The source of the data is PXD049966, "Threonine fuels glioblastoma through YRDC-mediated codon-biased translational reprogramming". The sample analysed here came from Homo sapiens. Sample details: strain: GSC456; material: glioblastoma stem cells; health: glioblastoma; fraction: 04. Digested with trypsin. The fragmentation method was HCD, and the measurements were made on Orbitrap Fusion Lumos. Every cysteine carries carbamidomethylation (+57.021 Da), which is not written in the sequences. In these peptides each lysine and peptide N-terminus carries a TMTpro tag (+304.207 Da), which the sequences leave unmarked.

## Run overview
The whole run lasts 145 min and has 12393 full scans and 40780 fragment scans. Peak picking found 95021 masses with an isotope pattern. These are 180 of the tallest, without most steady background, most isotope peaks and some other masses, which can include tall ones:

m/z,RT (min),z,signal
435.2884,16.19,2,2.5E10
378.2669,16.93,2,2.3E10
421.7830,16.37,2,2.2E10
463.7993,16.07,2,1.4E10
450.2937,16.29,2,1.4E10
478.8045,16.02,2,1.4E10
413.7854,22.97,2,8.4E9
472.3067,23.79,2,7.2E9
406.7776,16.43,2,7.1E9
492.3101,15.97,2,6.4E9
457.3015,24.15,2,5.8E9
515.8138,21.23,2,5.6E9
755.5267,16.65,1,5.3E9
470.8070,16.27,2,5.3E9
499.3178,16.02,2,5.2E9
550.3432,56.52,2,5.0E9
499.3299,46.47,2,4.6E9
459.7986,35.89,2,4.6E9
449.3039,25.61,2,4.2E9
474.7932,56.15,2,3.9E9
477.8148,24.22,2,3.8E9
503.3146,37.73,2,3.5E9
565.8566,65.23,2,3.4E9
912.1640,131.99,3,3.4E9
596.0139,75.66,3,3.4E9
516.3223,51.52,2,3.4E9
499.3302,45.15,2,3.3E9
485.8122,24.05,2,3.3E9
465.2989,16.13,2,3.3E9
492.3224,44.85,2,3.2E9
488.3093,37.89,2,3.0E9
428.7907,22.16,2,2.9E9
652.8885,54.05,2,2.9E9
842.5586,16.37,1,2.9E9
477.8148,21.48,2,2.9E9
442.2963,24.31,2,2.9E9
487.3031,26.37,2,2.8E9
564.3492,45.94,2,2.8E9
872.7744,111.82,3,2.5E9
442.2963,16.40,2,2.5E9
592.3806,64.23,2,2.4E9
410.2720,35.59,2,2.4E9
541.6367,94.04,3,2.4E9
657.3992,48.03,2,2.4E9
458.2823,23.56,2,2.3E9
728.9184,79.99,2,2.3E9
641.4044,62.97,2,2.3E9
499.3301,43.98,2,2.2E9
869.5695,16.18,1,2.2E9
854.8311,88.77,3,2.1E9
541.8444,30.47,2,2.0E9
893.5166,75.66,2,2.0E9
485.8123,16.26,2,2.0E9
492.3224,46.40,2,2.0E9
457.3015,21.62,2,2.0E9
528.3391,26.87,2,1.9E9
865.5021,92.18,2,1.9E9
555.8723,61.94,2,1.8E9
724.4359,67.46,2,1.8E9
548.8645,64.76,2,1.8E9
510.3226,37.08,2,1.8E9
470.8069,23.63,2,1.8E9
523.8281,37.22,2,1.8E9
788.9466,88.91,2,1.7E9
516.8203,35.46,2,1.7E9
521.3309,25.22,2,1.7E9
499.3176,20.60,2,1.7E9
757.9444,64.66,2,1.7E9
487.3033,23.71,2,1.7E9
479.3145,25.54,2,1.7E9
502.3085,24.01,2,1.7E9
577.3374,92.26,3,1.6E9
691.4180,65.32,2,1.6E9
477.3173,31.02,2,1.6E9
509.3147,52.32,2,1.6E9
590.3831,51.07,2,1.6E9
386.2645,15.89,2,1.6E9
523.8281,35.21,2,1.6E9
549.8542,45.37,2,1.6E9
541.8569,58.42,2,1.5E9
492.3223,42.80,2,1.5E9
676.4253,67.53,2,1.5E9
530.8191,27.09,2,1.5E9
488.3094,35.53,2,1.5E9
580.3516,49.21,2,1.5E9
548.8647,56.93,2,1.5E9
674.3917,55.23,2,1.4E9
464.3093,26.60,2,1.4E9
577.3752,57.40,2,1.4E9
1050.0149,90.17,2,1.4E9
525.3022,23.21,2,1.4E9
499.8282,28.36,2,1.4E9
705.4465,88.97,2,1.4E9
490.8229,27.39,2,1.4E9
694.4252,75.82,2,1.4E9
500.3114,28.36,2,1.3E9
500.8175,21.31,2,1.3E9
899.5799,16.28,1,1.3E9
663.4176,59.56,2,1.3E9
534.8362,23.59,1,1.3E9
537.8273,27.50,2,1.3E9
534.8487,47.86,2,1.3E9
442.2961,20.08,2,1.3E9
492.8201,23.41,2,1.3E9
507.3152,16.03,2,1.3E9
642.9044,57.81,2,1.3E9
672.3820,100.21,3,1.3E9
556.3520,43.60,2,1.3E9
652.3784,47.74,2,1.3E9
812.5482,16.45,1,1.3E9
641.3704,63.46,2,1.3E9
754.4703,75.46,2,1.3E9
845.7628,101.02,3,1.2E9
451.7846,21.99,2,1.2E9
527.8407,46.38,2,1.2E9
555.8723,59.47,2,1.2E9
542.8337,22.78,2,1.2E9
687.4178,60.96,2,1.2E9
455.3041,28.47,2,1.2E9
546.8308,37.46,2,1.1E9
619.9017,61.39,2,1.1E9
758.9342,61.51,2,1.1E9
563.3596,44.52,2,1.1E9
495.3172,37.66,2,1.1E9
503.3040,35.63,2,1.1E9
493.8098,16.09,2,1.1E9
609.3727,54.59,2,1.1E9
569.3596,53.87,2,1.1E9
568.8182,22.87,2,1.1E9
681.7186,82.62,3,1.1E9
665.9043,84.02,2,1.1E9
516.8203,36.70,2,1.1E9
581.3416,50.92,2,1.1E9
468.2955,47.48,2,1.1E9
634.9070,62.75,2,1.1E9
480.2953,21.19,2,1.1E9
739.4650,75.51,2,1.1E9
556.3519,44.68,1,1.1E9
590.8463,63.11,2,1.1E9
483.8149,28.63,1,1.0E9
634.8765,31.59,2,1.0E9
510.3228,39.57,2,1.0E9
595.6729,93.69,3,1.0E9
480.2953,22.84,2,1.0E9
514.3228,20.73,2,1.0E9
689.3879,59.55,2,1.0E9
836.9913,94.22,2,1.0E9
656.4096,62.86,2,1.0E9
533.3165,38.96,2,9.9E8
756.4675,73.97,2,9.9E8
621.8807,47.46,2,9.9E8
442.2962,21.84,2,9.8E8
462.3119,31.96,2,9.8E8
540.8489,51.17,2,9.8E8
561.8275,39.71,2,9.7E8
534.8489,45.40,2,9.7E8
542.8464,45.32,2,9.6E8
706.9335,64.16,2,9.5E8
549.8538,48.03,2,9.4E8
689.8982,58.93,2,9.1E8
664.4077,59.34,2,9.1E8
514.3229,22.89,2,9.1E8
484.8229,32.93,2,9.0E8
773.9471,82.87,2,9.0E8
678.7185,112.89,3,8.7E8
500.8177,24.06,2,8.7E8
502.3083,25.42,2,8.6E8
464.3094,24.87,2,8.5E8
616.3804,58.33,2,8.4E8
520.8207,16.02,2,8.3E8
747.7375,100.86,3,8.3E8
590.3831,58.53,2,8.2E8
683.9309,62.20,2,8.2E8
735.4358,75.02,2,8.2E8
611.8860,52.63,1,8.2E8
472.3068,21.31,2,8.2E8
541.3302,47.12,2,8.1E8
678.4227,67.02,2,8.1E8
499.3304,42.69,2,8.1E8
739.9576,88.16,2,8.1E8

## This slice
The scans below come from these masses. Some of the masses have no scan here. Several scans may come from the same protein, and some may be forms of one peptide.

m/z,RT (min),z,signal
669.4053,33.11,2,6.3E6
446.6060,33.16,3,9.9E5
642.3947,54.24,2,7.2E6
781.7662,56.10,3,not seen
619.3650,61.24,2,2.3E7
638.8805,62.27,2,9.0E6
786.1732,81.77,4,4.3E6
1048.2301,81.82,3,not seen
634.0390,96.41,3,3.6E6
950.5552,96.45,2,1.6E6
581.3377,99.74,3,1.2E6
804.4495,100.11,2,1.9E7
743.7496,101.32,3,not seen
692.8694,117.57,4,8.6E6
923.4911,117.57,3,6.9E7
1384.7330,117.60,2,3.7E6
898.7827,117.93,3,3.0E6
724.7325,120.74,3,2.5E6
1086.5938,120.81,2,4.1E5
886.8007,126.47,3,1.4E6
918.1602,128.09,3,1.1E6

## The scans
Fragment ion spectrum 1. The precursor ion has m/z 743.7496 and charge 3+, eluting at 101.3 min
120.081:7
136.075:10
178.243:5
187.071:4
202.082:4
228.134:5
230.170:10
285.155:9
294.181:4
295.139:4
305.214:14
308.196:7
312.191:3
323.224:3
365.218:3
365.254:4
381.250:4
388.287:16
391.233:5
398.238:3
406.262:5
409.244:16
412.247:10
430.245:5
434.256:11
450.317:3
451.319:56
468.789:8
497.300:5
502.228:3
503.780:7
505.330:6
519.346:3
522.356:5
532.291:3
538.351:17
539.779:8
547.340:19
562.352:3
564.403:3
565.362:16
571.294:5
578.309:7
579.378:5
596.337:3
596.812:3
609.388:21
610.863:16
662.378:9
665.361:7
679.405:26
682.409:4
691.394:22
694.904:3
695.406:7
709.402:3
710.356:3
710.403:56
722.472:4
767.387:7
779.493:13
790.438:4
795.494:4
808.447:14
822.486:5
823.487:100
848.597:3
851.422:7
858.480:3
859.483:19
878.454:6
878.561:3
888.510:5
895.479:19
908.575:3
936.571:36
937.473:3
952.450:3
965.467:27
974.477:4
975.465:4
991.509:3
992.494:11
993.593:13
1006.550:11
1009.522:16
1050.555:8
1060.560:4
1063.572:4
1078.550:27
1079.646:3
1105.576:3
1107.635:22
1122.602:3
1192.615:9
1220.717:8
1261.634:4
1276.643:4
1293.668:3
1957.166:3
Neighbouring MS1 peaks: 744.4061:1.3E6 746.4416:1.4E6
Peak identities:
451.319	y1 +K
565.362	y2 +N
679.405	y3 +N
808.447	y4 +E
895.479	y5 +S
1009.522	y6 +N
1122.602	y7 +L
1293.668	y9 +GN
434.256	b1 +E
547.340	b2 +L
710.403	b3 +Y
823.487	b4 +L
936.571	b5 +I
993.593	b6 +G
1107.635	b7 +N
1220.717	b8 +L
662.378	y3-NH3
790.438	y4-H2O
878.454	y5-NH3
991.509	y6-H2O
992.494	y6-NH3
1105.576	y7-NH3
1276.643	y9-NH3
406.262	a1
519.346	a2
682.409	a3
795.494	a4
908.575	a5
1079.646	a7
202.082	int. NS
228.134	int. NL
285.155	int. IGN
398.238	int. LIGN
136.075	immonium Y
305.214	cleaved tag
Likeliest peptide: ELYLIGNLNSENNK (prob. 0.99)
Protein: Volume-regulated anion channel subunit LRRC8D (LRRC8D, Q7L1W4)

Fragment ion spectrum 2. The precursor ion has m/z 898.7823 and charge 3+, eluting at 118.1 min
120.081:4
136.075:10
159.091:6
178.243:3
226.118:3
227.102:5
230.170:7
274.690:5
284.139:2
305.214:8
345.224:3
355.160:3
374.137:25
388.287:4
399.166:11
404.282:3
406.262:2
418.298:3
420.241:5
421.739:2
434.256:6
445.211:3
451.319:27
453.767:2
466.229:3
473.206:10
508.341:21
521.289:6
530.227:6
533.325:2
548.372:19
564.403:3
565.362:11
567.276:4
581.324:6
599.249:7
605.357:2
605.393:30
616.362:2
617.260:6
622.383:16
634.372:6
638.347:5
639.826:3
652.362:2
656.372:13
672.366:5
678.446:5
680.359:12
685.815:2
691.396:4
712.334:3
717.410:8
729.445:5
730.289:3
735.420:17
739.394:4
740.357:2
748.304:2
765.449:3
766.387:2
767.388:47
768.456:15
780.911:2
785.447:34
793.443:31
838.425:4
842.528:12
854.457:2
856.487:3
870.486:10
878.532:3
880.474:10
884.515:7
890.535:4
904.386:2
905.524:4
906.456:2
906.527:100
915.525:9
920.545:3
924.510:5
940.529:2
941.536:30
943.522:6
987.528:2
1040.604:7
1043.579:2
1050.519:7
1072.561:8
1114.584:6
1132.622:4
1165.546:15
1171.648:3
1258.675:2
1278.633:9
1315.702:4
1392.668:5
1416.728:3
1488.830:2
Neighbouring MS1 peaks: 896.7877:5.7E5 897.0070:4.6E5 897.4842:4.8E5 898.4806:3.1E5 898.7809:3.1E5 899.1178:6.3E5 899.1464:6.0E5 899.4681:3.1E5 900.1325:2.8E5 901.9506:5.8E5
Peak identities:
451.319	y1 +K
548.372	y2 +P
274.690	y2++
605.393	y3 +G
768.456	y4 +Y
915.525	y5 +F
1043.579	y7 +GA
434.256	b1 +E
581.324	b2 +F
638.347	b3 +G
767.388	b4 +E
1050.519	b6 +PW
1165.546	b7 +D
1278.633	b8 +L
1392.668	b9 +N
406.262	a1
739.394	a4
399.166	int. PWD
120.081	immonium F
136.075	immonium Y
159.091	immonium W
305.214	cleaved tag
Likeliest peptide: EFGEPWDLNSGDGAFYGPK (prob. 0.99)
Protein: Threonine--tRNA ligase, mitochondrial (TARS2, Q9BW92)

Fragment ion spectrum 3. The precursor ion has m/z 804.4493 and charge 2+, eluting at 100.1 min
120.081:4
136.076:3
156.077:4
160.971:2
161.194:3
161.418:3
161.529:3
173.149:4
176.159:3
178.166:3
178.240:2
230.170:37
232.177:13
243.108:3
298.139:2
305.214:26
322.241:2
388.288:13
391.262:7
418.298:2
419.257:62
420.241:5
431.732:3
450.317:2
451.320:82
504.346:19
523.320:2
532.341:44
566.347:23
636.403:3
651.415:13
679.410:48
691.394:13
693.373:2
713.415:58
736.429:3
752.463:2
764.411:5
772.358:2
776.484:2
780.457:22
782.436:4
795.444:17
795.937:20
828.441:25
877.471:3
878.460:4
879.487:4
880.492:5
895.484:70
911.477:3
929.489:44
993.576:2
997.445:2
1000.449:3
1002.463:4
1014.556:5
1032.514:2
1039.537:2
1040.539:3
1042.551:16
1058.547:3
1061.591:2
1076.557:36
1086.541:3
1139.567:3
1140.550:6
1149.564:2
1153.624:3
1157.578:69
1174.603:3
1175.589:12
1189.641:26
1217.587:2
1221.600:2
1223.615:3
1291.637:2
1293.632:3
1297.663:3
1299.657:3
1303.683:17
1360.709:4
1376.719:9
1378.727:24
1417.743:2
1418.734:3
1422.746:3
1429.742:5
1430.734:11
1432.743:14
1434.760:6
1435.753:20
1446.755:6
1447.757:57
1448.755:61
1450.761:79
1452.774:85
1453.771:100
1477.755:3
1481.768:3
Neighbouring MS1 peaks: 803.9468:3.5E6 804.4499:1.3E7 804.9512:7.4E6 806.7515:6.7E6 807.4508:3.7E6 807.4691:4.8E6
Peak identities:
451.320	y1 +K
566.347	y2 +D
713.415	y3 +F
828.441	y4 +D
929.489	y5 +T
1076.557	y6 +F
1189.641	y7 +L
419.257	b1 +N
532.341	b2 +L
679.410	b3 +F
780.457	b4 +T
895.484	b5 +D
1042.551	b6 +F
1157.578	b7 +D
911.477	y5-H2O
1058.547	y6-H2O
877.471	b5-H2O
878.460	b5-NH3
1139.567	b7-H2O
1140.550	b7-NH3
391.262	a1
504.346	a2
651.415	a3
752.463	a4
1014.556	a6
795.444	parent-H2O++
795.937	parent-NH3++
120.081	immonium F
305.214	cleaved tag
Likeliest peptide: NLFTDFDK (prob. 0.99)
Protein: Eukaryotic translation initiation factor 3 subunit B (EIF3B, P55884)

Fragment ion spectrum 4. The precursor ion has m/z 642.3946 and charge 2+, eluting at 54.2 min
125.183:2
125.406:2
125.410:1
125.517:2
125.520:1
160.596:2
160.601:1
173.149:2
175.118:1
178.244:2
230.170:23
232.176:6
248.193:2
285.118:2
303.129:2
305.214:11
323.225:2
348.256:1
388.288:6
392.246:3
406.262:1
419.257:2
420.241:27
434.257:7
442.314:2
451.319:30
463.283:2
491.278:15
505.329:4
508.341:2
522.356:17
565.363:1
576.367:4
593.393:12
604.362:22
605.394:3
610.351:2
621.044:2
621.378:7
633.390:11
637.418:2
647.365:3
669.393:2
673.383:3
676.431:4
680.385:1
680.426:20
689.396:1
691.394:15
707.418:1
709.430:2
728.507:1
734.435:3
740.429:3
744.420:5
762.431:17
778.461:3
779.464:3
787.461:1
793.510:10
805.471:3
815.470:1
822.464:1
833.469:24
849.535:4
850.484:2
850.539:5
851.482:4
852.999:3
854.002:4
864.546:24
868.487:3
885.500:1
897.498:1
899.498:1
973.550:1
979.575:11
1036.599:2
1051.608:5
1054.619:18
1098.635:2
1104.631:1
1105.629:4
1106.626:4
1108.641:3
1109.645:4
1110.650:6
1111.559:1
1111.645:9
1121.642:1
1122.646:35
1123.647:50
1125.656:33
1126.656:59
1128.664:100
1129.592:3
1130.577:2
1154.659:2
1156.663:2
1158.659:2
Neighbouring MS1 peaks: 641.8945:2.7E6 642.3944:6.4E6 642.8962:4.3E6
Peak identities:
451.319	y1 +K
522.356	y2 +A
593.393	y3 +A
680.426	y4 +S
793.510	y5 +L
864.546	y6 +A
420.241	b1 +D
491.278	b2 +A
604.362	b3 +L
691.394	b4 +S
762.431	b5 +A
833.469	b6 +A
505.329	y2-NH3
673.383	b4-H2O
744.420	b5-H2O
392.246	a1
463.283	a2
576.367	a3
734.435	a5
805.471	a6
633.390	parent-H2O++
305.214	cleaved tag
Likeliest peptide: DALSAAK (prob. 0.99)
Protein: Integrator complex subunit 15 (INTS15, Q96N11)

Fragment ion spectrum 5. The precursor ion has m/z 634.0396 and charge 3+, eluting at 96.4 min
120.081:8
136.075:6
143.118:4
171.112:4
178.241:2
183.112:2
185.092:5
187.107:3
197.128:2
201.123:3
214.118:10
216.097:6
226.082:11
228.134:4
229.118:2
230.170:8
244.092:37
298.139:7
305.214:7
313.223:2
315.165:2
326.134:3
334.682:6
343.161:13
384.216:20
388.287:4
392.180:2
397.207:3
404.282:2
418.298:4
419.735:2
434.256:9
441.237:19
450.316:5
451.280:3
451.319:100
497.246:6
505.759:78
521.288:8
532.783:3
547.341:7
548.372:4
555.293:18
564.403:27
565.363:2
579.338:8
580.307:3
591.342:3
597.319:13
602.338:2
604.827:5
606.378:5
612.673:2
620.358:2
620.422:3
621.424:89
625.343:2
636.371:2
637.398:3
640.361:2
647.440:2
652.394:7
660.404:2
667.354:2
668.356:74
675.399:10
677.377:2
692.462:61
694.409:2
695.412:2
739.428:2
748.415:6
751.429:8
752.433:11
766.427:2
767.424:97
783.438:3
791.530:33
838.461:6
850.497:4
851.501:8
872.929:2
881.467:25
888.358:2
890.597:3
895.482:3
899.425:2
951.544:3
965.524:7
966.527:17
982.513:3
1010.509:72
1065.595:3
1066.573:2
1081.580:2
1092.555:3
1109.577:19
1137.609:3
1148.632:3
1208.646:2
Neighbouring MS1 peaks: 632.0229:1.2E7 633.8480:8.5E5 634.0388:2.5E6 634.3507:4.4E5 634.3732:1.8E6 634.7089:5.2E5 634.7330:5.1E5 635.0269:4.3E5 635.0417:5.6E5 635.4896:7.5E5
Peak identities:
451.319	y1 +K
564.403	y2 +I
621.424	y3 +G
692.462	y4 +A
791.530	y5 +V
890.597	y6 +V
652.394	y10++
434.256	b1 +E
597.319	b2 +Y
668.356	b3 +A
767.424	b4 +V
881.467	b5 +N
1010.509	b6 +E
1109.577	b7 +V
1208.646	b8 +V
1092.555	b7-NH3
640.361	a3
739.428	a4
982.513	a6
1081.580	a7
143.118	int. AV-CO
171.112	int. AV
201.123	int. EV-CO
214.118	int. VN
216.097	int. NE-CO
226.082	int. NE-H2O
228.134	int. VAG
229.118	int. EV
244.092	int. NE
343.161	int. VNE
136.075	immonium Y
305.214	cleaved tag
Likeliest peptide: EYAVNEVVAGIK (prob. 0.99)
Protein: Mortality factor 4-like protein 2 (MORF4L2, Q15014) (or a close relative)

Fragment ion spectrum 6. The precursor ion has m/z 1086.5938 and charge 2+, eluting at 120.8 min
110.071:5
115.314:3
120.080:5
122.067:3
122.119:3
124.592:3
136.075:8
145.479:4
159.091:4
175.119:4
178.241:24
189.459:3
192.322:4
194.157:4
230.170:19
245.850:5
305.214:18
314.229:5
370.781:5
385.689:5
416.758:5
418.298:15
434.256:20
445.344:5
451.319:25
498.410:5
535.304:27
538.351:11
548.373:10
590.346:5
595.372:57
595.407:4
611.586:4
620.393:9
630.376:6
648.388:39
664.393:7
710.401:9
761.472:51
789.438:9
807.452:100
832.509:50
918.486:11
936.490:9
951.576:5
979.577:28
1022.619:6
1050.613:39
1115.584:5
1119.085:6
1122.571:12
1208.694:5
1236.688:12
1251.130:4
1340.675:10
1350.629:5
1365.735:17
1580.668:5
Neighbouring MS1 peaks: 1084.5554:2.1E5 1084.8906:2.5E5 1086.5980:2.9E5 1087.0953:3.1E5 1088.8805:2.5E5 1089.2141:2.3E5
Peak identities:
451.319	y1 +K
538.351	y2 +S
595.372	y3 +G
710.401	y4 +N[+0.9840]
807.452	y5 +P
936.490	y6 +E
1122.571	y7 +W
1340.675	y9 +FA
434.256	b1 +E
535.304	b2 +T
648.388	b3 +I
761.472	b4 +I
832.509	b5 +A
979.577	b6 +F
1050.613	b7 +A
1236.688	b8 +W
1365.735	b9 +E
789.438	y5-H2O
918.486	y6-H2O
630.376	b3-H2O
620.393	a3
951.576	a6
1022.619	a7
1208.694	a8
120.080	immonium F
159.091	immonium W
305.214	cleaved tag
Likeliest peptide: ETIIAFAWEPN[+0.9840]GSK (prob. 0.99)
Protein: Eukaryotic translation initiation factor 3 subunit B (EIF3B, P55884)

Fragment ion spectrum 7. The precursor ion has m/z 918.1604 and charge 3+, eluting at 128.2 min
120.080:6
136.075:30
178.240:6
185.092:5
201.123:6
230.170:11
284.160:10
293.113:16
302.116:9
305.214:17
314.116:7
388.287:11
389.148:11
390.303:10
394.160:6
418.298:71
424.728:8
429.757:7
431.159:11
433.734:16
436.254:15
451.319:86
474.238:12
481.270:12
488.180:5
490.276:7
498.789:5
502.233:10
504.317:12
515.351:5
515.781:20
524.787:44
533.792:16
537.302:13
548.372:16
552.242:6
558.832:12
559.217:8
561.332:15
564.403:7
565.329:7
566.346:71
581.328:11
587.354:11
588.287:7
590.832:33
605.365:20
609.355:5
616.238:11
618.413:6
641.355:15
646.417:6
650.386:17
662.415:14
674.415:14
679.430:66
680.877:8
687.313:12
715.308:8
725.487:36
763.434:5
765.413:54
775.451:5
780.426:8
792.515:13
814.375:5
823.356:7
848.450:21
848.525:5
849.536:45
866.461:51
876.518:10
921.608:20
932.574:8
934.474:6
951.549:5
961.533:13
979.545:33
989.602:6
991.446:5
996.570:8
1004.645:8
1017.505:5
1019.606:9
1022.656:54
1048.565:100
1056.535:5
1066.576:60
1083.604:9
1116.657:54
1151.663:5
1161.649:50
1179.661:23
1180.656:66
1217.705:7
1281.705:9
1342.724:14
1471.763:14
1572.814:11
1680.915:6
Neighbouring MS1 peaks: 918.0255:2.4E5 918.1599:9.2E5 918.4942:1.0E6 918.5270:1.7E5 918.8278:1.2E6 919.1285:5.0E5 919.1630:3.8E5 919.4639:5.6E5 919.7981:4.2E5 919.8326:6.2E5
Peak identities:
451.319	y1 +K
566.346	y2 +D
679.430	y3 +L
792.515	y4 +L
849.536	y5 +G
996.570	y6 +M[+15.9949]
498.789	y6++
1083.604	y7 +S
1180.656	y8 +P
590.832	y8++
1281.705	y9 +T
641.355	y9++
436.254	b1 +M
537.302	b2 +T
650.386	b3 +L
765.413	b4 +D
866.461	b5 +T
979.545	b6 +L
1066.576	b7 +S
1179.661	b8 +I
1342.724	b9 +Y
1471.763	b10 +E
1572.814	b11 +T
932.574	y6-CH4SO
490.276	y6-NH3++
1019.606	y7-CH4SO
533.792	y7-NH3++
1116.657	y8-CH4SO
558.832	y8-CH4SO++
1217.705	y9-CH4SO
609.355	y9-CH4SO++
848.450	b5-H2O
961.533	b6-H2O
1048.565	b7-H2O
1161.649	b8-H2O
951.549	a6
1151.663	a8
185.092	int. PS
201.123	int. LS
293.113	int. YE
389.148	int. PSM[+15.9949]G
394.160	int. YET
502.233	int. PSM[+15.9949]GL
136.075	immonium Y
305.214	cleaved tag
Likeliest peptide: MTLDTLSIYETPSM[+15.9949]GLLDK (prob. 0.99)
Protein: Eukaryotic translation initiation factor 3 subunit B (EIF3B, P55884)

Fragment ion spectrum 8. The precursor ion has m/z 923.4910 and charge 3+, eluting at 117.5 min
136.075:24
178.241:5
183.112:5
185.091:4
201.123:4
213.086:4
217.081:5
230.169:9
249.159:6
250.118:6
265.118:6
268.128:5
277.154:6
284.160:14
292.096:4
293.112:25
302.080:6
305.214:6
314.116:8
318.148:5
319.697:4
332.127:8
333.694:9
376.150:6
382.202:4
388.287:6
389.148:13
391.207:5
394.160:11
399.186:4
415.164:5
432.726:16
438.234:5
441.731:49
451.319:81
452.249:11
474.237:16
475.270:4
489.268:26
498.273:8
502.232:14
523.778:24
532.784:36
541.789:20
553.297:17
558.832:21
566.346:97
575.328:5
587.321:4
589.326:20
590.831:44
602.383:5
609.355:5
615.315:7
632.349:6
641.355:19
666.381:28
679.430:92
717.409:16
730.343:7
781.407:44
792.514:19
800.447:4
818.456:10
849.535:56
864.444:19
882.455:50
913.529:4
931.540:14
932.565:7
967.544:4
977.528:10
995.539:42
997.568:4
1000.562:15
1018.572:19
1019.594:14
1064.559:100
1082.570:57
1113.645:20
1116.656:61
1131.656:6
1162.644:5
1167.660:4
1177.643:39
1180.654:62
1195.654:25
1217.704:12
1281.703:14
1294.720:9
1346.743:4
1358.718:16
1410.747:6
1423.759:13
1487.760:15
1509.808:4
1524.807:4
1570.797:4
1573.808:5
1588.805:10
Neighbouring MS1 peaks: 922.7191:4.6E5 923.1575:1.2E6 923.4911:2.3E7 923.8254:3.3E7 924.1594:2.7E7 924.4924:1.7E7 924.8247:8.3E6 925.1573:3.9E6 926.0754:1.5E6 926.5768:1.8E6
Compared with scan 7, this peptide measures about 15.99 Da heavier. The peaks in common include that scan's y2, y3, y4, y5, y8, y8++, y9 and y9++. Moved by the same mass: scan 7's b1 to 452.249, b2 to 553.297, b3 to 666.381, b4 to 781.407, b5 to 882.455.
Peak identities:
451.319	y1 +K
566.346	y2 +D
679.430	y3 +L
792.514	y4 +L
849.535	y5 +G
1180.654	y8 +PSM[+15.9949]
590.831	y8++
1281.703	y9 +T
641.355	y9++
1410.747	y10 +E
1573.808	y11 +Y
452.249	b1 +M[+15.9949]
553.297	b2 +T
666.381	b3 +L
781.407	b4 +D
882.455	b5 +T
995.539	b6 +L
1082.570	b7 +S
1195.654	b8 +I
1358.718	b9 +Y
1487.760	b10 +E
1588.805	b11 +T
1116.656	y8-CH4SO
1162.644	y8-H2O
558.832	y8-CH4SO++
1217.704	y9-CH4SO
609.355	y9-CH4SO++
632.349	y9-H2O++
1346.743	y10-CH4SO
1509.808	y11-CH4SO
602.383	b3-CH4SO
717.409	b4-CH4SO
818.456	b5-CH4SO
864.444	b5-H2O
931.540	b6-CH4SO
977.528	b6-H2O
1018.572	b7-CH4SO
1064.559	b7-H2O
1131.656	b8-CH4SO
1177.643	b8-H2O
1294.720	b9-CH4SO
1423.759	b10-CH4SO
1524.807	b11-CH4SO
1570.797	b11-H2O
967.544	a6
1167.660	a8
183.112	int. LS-H2O
185.091	int. PS
201.123	int. LS
217.081	int. DT
249.159	int. IY-CO
265.118	int. YE-CO
277.154	int. IY
292.096	int. SM[+15.9949]G
293.112	int. YE
314.116	int. PSM[+15.9949]-H2O
318.148	int. M[+15.9949]GL
332.127	int. PSM[+15.9949]
376.150	int. YET-H2O
389.148	int. PSM[+15.9949]G
394.160	int. YET
502.232	int. PSM[+15.9949]GL
615.315	int. PSM[+15.9949]GLL
136.075	immonium Y
305.214	cleaved tag
Likeliest peptide: M[+15.9949]TLDTLSIYETPSM[+15.9949]GLLDK (prob. 0.99)
Protein: Eukaryotic translation initiation factor 3 subunit B (EIF3B, P55884)

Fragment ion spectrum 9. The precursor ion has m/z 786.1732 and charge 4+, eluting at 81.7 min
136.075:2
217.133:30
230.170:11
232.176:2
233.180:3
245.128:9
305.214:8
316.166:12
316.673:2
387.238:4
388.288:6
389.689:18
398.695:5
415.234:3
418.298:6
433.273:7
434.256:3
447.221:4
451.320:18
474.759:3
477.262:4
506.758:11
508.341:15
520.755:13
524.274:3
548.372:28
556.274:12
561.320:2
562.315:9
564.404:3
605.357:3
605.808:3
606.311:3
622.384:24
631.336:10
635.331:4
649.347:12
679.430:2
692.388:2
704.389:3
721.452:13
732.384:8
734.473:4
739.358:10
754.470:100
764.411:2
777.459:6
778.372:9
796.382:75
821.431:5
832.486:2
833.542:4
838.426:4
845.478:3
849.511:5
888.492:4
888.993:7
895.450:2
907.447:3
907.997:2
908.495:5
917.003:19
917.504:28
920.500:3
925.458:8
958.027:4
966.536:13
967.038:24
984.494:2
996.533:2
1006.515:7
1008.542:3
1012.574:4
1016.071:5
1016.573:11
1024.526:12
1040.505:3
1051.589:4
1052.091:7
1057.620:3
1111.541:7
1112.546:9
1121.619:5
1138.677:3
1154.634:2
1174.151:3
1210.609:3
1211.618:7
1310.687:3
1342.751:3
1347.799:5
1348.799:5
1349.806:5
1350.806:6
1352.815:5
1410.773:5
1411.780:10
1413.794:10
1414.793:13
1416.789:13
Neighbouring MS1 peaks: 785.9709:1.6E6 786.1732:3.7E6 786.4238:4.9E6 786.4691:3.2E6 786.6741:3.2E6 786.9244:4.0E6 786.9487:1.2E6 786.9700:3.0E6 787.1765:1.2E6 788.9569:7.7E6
Peak identities:
451.320	y1 +K
508.341	y2 +G
622.384	y3 +N
721.452	y4 +V
849.511	y5 +Q
1012.574	y6 +Y
888.492	y10++
917.003	y11++ +G
966.536	y12++ +V
1016.071	y13++ +V
1051.589	y14++ +A
433.273	b1 +Q
562.315	b2 +E
649.347	b3 +S
796.382	b4 +M[+15.9949]
1040.505	b6 +PF
1111.541	b7 +A
1210.609	b8 +V
605.357	y3-NH3
832.486	y5-NH3
907.997	y11-H2O++
908.495	y11-NH3++
958.027	y12-NH3++
631.336	b3-H2O
732.384	b4-CH4SO
778.372	b4-H2O
316.166	int. PFA
415.234	int. PFAV
692.388	int. GSDK
764.411	int. SDKE
136.075	immonium Y
305.214	cleaved tag
888.993	y10++ isotope
917.504	y11++ isotope
967.038	y12++ isotope
1016.573	y13++ isotope
1052.091	y14++ isotope
1112.546	b7 isotope
Likeliest peptide: QESM[+15.9949]PFAVVGSDKEYQVNGK (prob. 0.99)
Protein: Neuronal-specific septin-3 (SEPTIN3, Q9UH03)

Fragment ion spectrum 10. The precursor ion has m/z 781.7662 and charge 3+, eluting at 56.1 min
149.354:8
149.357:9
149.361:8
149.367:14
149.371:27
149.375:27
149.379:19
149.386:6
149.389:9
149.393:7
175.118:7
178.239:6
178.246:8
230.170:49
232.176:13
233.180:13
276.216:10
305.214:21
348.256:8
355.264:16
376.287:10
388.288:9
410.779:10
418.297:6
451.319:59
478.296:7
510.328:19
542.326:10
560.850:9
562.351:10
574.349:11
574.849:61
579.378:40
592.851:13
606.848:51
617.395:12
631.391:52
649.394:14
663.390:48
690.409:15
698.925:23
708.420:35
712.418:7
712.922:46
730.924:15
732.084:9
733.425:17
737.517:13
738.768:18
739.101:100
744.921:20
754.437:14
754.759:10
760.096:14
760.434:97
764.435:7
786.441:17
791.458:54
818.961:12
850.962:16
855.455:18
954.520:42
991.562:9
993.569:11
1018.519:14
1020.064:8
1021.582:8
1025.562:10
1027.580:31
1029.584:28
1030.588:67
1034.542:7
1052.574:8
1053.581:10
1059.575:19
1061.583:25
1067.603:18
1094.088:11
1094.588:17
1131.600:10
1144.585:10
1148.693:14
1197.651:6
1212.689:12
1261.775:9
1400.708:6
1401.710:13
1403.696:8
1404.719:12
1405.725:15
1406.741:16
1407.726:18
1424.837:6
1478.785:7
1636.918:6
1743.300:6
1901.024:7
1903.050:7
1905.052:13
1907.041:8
Peak identities:
451.319	y1 +K
579.378	y2 +Q
708.420	y3 +E
855.455	y4 +M[+15.9949]
1018.519	y5 +Y
1131.600	y6 +L
737.517	b1 +K
478.296	b3++ +M[+15.9949]A
542.326	b4++ +Q
1212.689	b5 +E
606.848	b5++
663.390	b6++ +L
744.921	b7++ +Y
562.351	y2-NH3
690.409	y3-H2O
791.458	y4-CH4SO
954.520	y5-CH4SO
1067.603	y6-CH4SO
1148.693	b5-CH4SO
1261.775	b6-CH4SO
1424.837	b7-CH4SO
760.434	parent-CH4SO+++
305.214	cleaved tag
Likeliest peptide: KM[+15.9949]AQELYM[+15.9949]EQK (prob. 0.99)
Protein: Eukaryotic translation initiation factor 3 subunit B (EIF3B, P55884)

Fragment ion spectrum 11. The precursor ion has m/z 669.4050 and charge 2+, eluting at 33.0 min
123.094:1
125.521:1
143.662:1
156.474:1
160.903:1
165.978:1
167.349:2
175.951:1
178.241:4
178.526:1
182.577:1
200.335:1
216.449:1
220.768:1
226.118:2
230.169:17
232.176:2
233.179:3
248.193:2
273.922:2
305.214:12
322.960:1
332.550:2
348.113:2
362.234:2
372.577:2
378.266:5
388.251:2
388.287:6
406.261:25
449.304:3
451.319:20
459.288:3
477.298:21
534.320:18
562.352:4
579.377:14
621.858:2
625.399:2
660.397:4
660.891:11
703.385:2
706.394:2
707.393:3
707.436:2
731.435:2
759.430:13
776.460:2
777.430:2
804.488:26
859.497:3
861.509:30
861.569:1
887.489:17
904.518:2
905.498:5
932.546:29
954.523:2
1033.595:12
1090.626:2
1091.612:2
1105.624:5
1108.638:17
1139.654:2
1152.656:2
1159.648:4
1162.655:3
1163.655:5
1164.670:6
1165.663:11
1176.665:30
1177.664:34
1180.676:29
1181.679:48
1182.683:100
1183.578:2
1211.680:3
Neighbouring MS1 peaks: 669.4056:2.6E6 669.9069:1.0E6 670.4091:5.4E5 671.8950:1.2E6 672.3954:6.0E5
Peak identities:
451.319	y1 +K
579.377	y2 +Q
707.436	y3 +Q
804.488	y4 +P
861.509	y5 +G
932.546	y6 +A
406.261	b1 +T
477.298	b2 +A
534.320	b3 +G
759.430	b5 +PQ
887.489	b6 +Q
562.352	y2-NH3
459.288	b2-H2O
378.266	a1
449.304	a2
731.435	a5
859.497	a6
660.397	parent-H2O++
660.891	parent-NH3++
226.118	int. AGP
305.214	cleaved tag
Likeliest peptide: TAGPQQK (prob. 0.99)
Protein: Mortality factor 4-like protein 2 (MORF4L2, Q15014)

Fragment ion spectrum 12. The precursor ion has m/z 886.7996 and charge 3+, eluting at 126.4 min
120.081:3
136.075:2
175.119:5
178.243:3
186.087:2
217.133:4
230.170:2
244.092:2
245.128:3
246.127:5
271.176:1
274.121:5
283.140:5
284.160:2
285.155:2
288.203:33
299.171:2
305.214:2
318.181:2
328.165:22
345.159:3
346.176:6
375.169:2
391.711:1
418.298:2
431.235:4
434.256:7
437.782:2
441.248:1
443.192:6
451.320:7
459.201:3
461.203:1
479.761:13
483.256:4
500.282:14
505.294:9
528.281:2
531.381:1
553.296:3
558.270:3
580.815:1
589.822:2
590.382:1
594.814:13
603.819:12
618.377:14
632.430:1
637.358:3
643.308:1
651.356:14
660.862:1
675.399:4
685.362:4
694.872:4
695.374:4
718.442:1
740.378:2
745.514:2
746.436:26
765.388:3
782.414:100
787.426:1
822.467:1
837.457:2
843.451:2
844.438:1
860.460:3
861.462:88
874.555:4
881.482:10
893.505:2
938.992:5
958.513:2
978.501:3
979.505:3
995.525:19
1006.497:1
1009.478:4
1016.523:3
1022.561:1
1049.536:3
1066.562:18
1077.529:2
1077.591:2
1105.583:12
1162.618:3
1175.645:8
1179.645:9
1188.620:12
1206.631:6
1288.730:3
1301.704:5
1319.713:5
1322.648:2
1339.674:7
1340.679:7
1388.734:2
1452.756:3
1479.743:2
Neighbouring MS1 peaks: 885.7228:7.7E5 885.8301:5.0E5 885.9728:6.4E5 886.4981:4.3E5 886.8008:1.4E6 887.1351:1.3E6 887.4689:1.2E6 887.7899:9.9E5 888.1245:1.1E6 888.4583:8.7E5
Peak identities:
175.119	y1 +R
288.203	y2 +L
500.282	y4 +PD
685.362	y6 +GQ
782.414	y7 +P
391.711	y7++
881.482	y8 +V
441.248	y8++
995.525	y9 +N
1066.562	y10 +A
1179.645	y11 +L
1339.674	y12 +C
1452.756	y13 +L
434.256	b1 +E
505.294	b2 +A
618.377	b3 +L
746.436	b4 +Q
861.462	b5 +D
958.513	b6 +P
1105.583	b7 +F
1206.631	b8 +T
1319.713	b9 +L
1479.743	b10 +C
271.176	y2-NH3
483.256	y4-NH3
765.388	y7-NH3
978.501	y9-NH3
1049.536	y10-NH3
1162.618	y11-NH3
1322.648	y12-NH3
843.451	b5-H2O
844.438	b5-NH3
1188.620	b8-H2O
1301.704	b9-H2O
590.382	a3
718.442	a4
1077.591	a7
186.087	int. AN
217.133	int. PF-CO
244.092	int. QD
245.128	int. PF
246.127	int. LC-CO
274.121	int. LC
283.140	int. PGQ
285.155	int. ANV
299.171	int. LAN
328.165	int. PFT-H2O
345.159	int. CLA
346.176	int. PFT
375.169	int. TLC
459.201	int. CLAN
461.203	int. DPFT
120.081	immonium F
305.214	cleaved tag
979.505	y9-NH3 isotope
1340.679	y12 isotope
Likeliest peptide: EALQDPFTLCLANVPGQPDLR (prob. 0.99)
Protein: Protein KHNYN (KHNYN, O15037)

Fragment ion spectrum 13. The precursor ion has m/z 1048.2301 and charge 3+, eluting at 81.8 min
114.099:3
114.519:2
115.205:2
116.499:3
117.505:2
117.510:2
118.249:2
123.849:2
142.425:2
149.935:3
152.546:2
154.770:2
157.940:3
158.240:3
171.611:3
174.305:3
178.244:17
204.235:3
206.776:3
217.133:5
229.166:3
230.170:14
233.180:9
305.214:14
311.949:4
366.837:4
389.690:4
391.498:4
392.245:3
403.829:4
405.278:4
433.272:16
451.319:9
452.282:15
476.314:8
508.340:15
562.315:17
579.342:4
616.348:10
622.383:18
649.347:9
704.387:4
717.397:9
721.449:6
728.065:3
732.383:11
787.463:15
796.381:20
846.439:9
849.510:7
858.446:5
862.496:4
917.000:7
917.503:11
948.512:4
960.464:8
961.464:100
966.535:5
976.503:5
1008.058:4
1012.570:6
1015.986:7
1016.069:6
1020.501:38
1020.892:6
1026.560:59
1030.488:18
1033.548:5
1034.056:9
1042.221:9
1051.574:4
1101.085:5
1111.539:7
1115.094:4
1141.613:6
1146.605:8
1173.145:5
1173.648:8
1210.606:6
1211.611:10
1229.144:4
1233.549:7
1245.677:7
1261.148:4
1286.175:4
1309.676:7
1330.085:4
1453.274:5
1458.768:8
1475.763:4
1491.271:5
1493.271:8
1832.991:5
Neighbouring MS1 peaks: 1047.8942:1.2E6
Peak identities:
451.319	y1 +K
508.340	y2 +G
622.383	y3 +N
721.449	y4 +V
849.510	y5 +Q
1012.570	y6 +Y
1141.613	y7 +E
787.463	y8++ +K
1832.991	y11 +GSD
917.000	y11++
966.535	y12++ +V
1016.069	y13++ +V
1173.648	y16++ +PFA
433.272	b1 +Q
562.315	b2 +E
649.347	b3 +S
796.381	b4 +M[+15.9949]
1111.539	b7 +PFA
1210.606	b8 +V
1309.676	b9 +V
732.383	b4-CH4SO
976.503	b6-CH4SO
1146.605	b8-CH4SO
1245.677	b9-CH4SO
405.278	a1
1026.560	parent-CH4SO+++
1042.221	parent-NH3+++
305.214	cleaved tag
917.503	y11++ isotope
1211.611	b8 isotope
Likeliest peptide: QESM[+15.9949]PFAVVGSDKEYQVNGK as its M+1 isotope (prob. 0.99)
Protein: Neuronal-specific septin-3 (SEPTIN3, Q9UH03)

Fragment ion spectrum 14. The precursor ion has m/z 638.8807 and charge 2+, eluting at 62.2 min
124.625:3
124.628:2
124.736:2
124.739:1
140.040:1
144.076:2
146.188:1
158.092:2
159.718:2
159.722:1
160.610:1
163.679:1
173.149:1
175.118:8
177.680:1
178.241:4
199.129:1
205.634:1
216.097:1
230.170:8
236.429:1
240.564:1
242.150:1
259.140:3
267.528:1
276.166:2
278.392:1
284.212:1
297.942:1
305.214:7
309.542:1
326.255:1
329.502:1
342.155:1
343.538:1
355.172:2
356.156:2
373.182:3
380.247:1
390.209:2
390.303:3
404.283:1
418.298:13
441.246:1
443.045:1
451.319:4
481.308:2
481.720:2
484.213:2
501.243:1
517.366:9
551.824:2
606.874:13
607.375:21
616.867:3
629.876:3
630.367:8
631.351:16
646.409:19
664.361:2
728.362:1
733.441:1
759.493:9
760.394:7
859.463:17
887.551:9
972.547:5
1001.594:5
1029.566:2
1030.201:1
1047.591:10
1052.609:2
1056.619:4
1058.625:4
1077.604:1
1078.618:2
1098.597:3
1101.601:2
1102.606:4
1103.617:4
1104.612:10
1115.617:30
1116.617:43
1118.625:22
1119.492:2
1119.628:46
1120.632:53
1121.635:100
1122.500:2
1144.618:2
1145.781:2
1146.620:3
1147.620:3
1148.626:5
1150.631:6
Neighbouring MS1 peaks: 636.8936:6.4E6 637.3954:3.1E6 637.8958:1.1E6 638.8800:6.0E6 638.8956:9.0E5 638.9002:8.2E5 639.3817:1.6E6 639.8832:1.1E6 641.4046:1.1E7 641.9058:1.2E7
Peak identities:
175.118	y1 +R
276.166	y2 +T
390.209	y3 +N
631.351	y5 +LQ
760.394	y6 +E
859.463	y7 +V
418.298	b1 +L
517.366	b2 +V
646.409	b3 +E
759.493	b4 +L
887.551	b5 +Q
1001.594	b6 +N
158.092	y1-NH3
259.140	y2-NH3
373.182	y3-NH3
501.243	y4-NH3
390.303	a1
629.876	parent-H2O++
630.367	parent-NH3++
305.214	cleaved tag
Likeliest peptide: LVELQNTR (prob. 0.99)
Protein: Threonine--tRNA ligase, mitochondrial (TARS2, Q9BW92)

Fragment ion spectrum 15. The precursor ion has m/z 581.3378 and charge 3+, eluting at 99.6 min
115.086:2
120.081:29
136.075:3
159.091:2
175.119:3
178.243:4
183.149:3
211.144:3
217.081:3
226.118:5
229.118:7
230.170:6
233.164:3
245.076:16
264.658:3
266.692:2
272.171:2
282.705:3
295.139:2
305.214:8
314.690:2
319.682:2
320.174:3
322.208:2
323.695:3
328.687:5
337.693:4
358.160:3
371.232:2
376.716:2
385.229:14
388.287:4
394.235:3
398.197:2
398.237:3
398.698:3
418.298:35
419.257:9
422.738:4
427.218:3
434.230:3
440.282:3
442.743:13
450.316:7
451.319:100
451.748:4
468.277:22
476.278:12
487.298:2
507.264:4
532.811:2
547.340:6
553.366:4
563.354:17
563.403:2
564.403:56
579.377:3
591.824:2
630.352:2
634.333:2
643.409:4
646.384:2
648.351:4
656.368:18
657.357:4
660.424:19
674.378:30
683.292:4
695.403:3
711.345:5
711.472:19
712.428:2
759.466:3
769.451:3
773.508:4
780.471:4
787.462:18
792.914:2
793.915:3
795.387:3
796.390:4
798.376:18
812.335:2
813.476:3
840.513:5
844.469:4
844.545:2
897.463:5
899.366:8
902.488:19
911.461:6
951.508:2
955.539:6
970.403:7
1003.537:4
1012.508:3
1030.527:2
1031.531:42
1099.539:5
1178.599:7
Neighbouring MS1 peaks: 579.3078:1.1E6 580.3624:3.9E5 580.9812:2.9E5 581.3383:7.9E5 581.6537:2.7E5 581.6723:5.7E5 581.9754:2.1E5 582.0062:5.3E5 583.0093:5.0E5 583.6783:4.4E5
Peak identities:
451.319	y1 +K
564.403	y2 +L
282.705	y2++
711.472	y3 +F
840.513	y4 +E
955.539	y5 +D
419.257	b1 +N
476.278	b2 +G
674.378	b4 +PT
787.462	b5 +L
902.488	b6 +D
1031.531	b7 +E
1178.599	b8 +F
656.368	b4-H2O
657.357	b4-NH3
769.451	b5-H2O
646.384	a4
759.466	a5
1003.537	a7
217.081	int. DE-CO
229.118	int. LD
245.076	int. DE
358.160	int. LDE
427.218	int. PTLD
120.081	immonium F
305.214	cleaved tag
Likeliest peptide: NGPTLDEFLK (prob. 0.99)
Protein: Protein KHNYN (KHNYN, O15037)

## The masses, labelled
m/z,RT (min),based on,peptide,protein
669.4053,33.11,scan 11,TAGPQQK,MORF4L2
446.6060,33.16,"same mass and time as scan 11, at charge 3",TAGPQQK,MORF4L2
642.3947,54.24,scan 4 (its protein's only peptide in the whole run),DALSAAK,INTS15 (rests on one peptide)
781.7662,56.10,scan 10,KM[+15.9949]AQELYM[+15.9949]EQK,EIF3B
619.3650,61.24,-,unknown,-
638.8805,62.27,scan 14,LVELQNTR,TARS2
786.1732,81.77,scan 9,QESM[+15.9949]PFAVVGSDKEYQVNGK,SEPTIN3
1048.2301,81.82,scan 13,QESM[+15.9949]PFAVVGSDKEYQVNGK as its M+1 isotope,SEPTIN3
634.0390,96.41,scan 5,EYAVNEVVAGIK,MORF4L2 (or a close relative)
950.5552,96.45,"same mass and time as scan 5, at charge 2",EYAVNEVVAGIK,MORF4L2 (or a close relative)
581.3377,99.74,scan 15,NGPTLDEFLK,KHNYN
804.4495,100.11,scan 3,NLFTDFDK,EIF3B
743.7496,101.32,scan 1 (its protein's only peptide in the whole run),ELYLIGNLNSENNK,LRRC8D (rests on one peptide)
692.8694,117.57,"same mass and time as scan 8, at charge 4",M[+15.9949]TLDTLSIYETPSM[+15.9949]GLLDK,EIF3B
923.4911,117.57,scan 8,M[+15.9949]TLDTLSIYETPSM[+15.9949]GLLDK,EIF3B
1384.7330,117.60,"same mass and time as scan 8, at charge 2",M[+15.9949]TLDTLSIYETPSM[+15.9949]GLLDK,EIF3B
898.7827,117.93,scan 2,EFGEPWDLNSGDGAFYGPK,TARS2
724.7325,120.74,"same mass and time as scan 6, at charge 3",ETIIAFAWEPN[+0.9840]GSK,EIF3B
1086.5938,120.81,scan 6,ETIIAFAWEPN[+0.9840]GSK,EIF3B
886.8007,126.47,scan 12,EALQDPFTLCLANVPGQPDLR,KHNYN
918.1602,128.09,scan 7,MTLDTLSIYETPSM[+15.9949]GLLDK,EIF3B

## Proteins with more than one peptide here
- Scans 2 and 14: 2 peptides of Threonine--tRNA ligase, mitochondrial (TARS2, Q9BW92). These scans cover residues 521-539 and 703-710 of its 718 residues.
- Scans 3, 6, 7, 8 and 10: 4 peptides of Eukaryotic translation initiation factor 3 subunit B (EIF3B, P55884). These scans cover residues 264-271, 441-459, 563-576 and 762-772 of its 814 residues.
- Scans 5 and 11: 2 peptides of Mortality factor 4-like protein 2 (MORF4L2, Q15014). These scans cover residues 43-49 and 176-187 of its 288 residues. 1 of the peptides could also come from a close relative.
- Scans 12 and 15: 2 peptides of Protein KHNYN (KHNYN, O15037). These scans cover residues 418-438 and 583-592 of its 678 residues.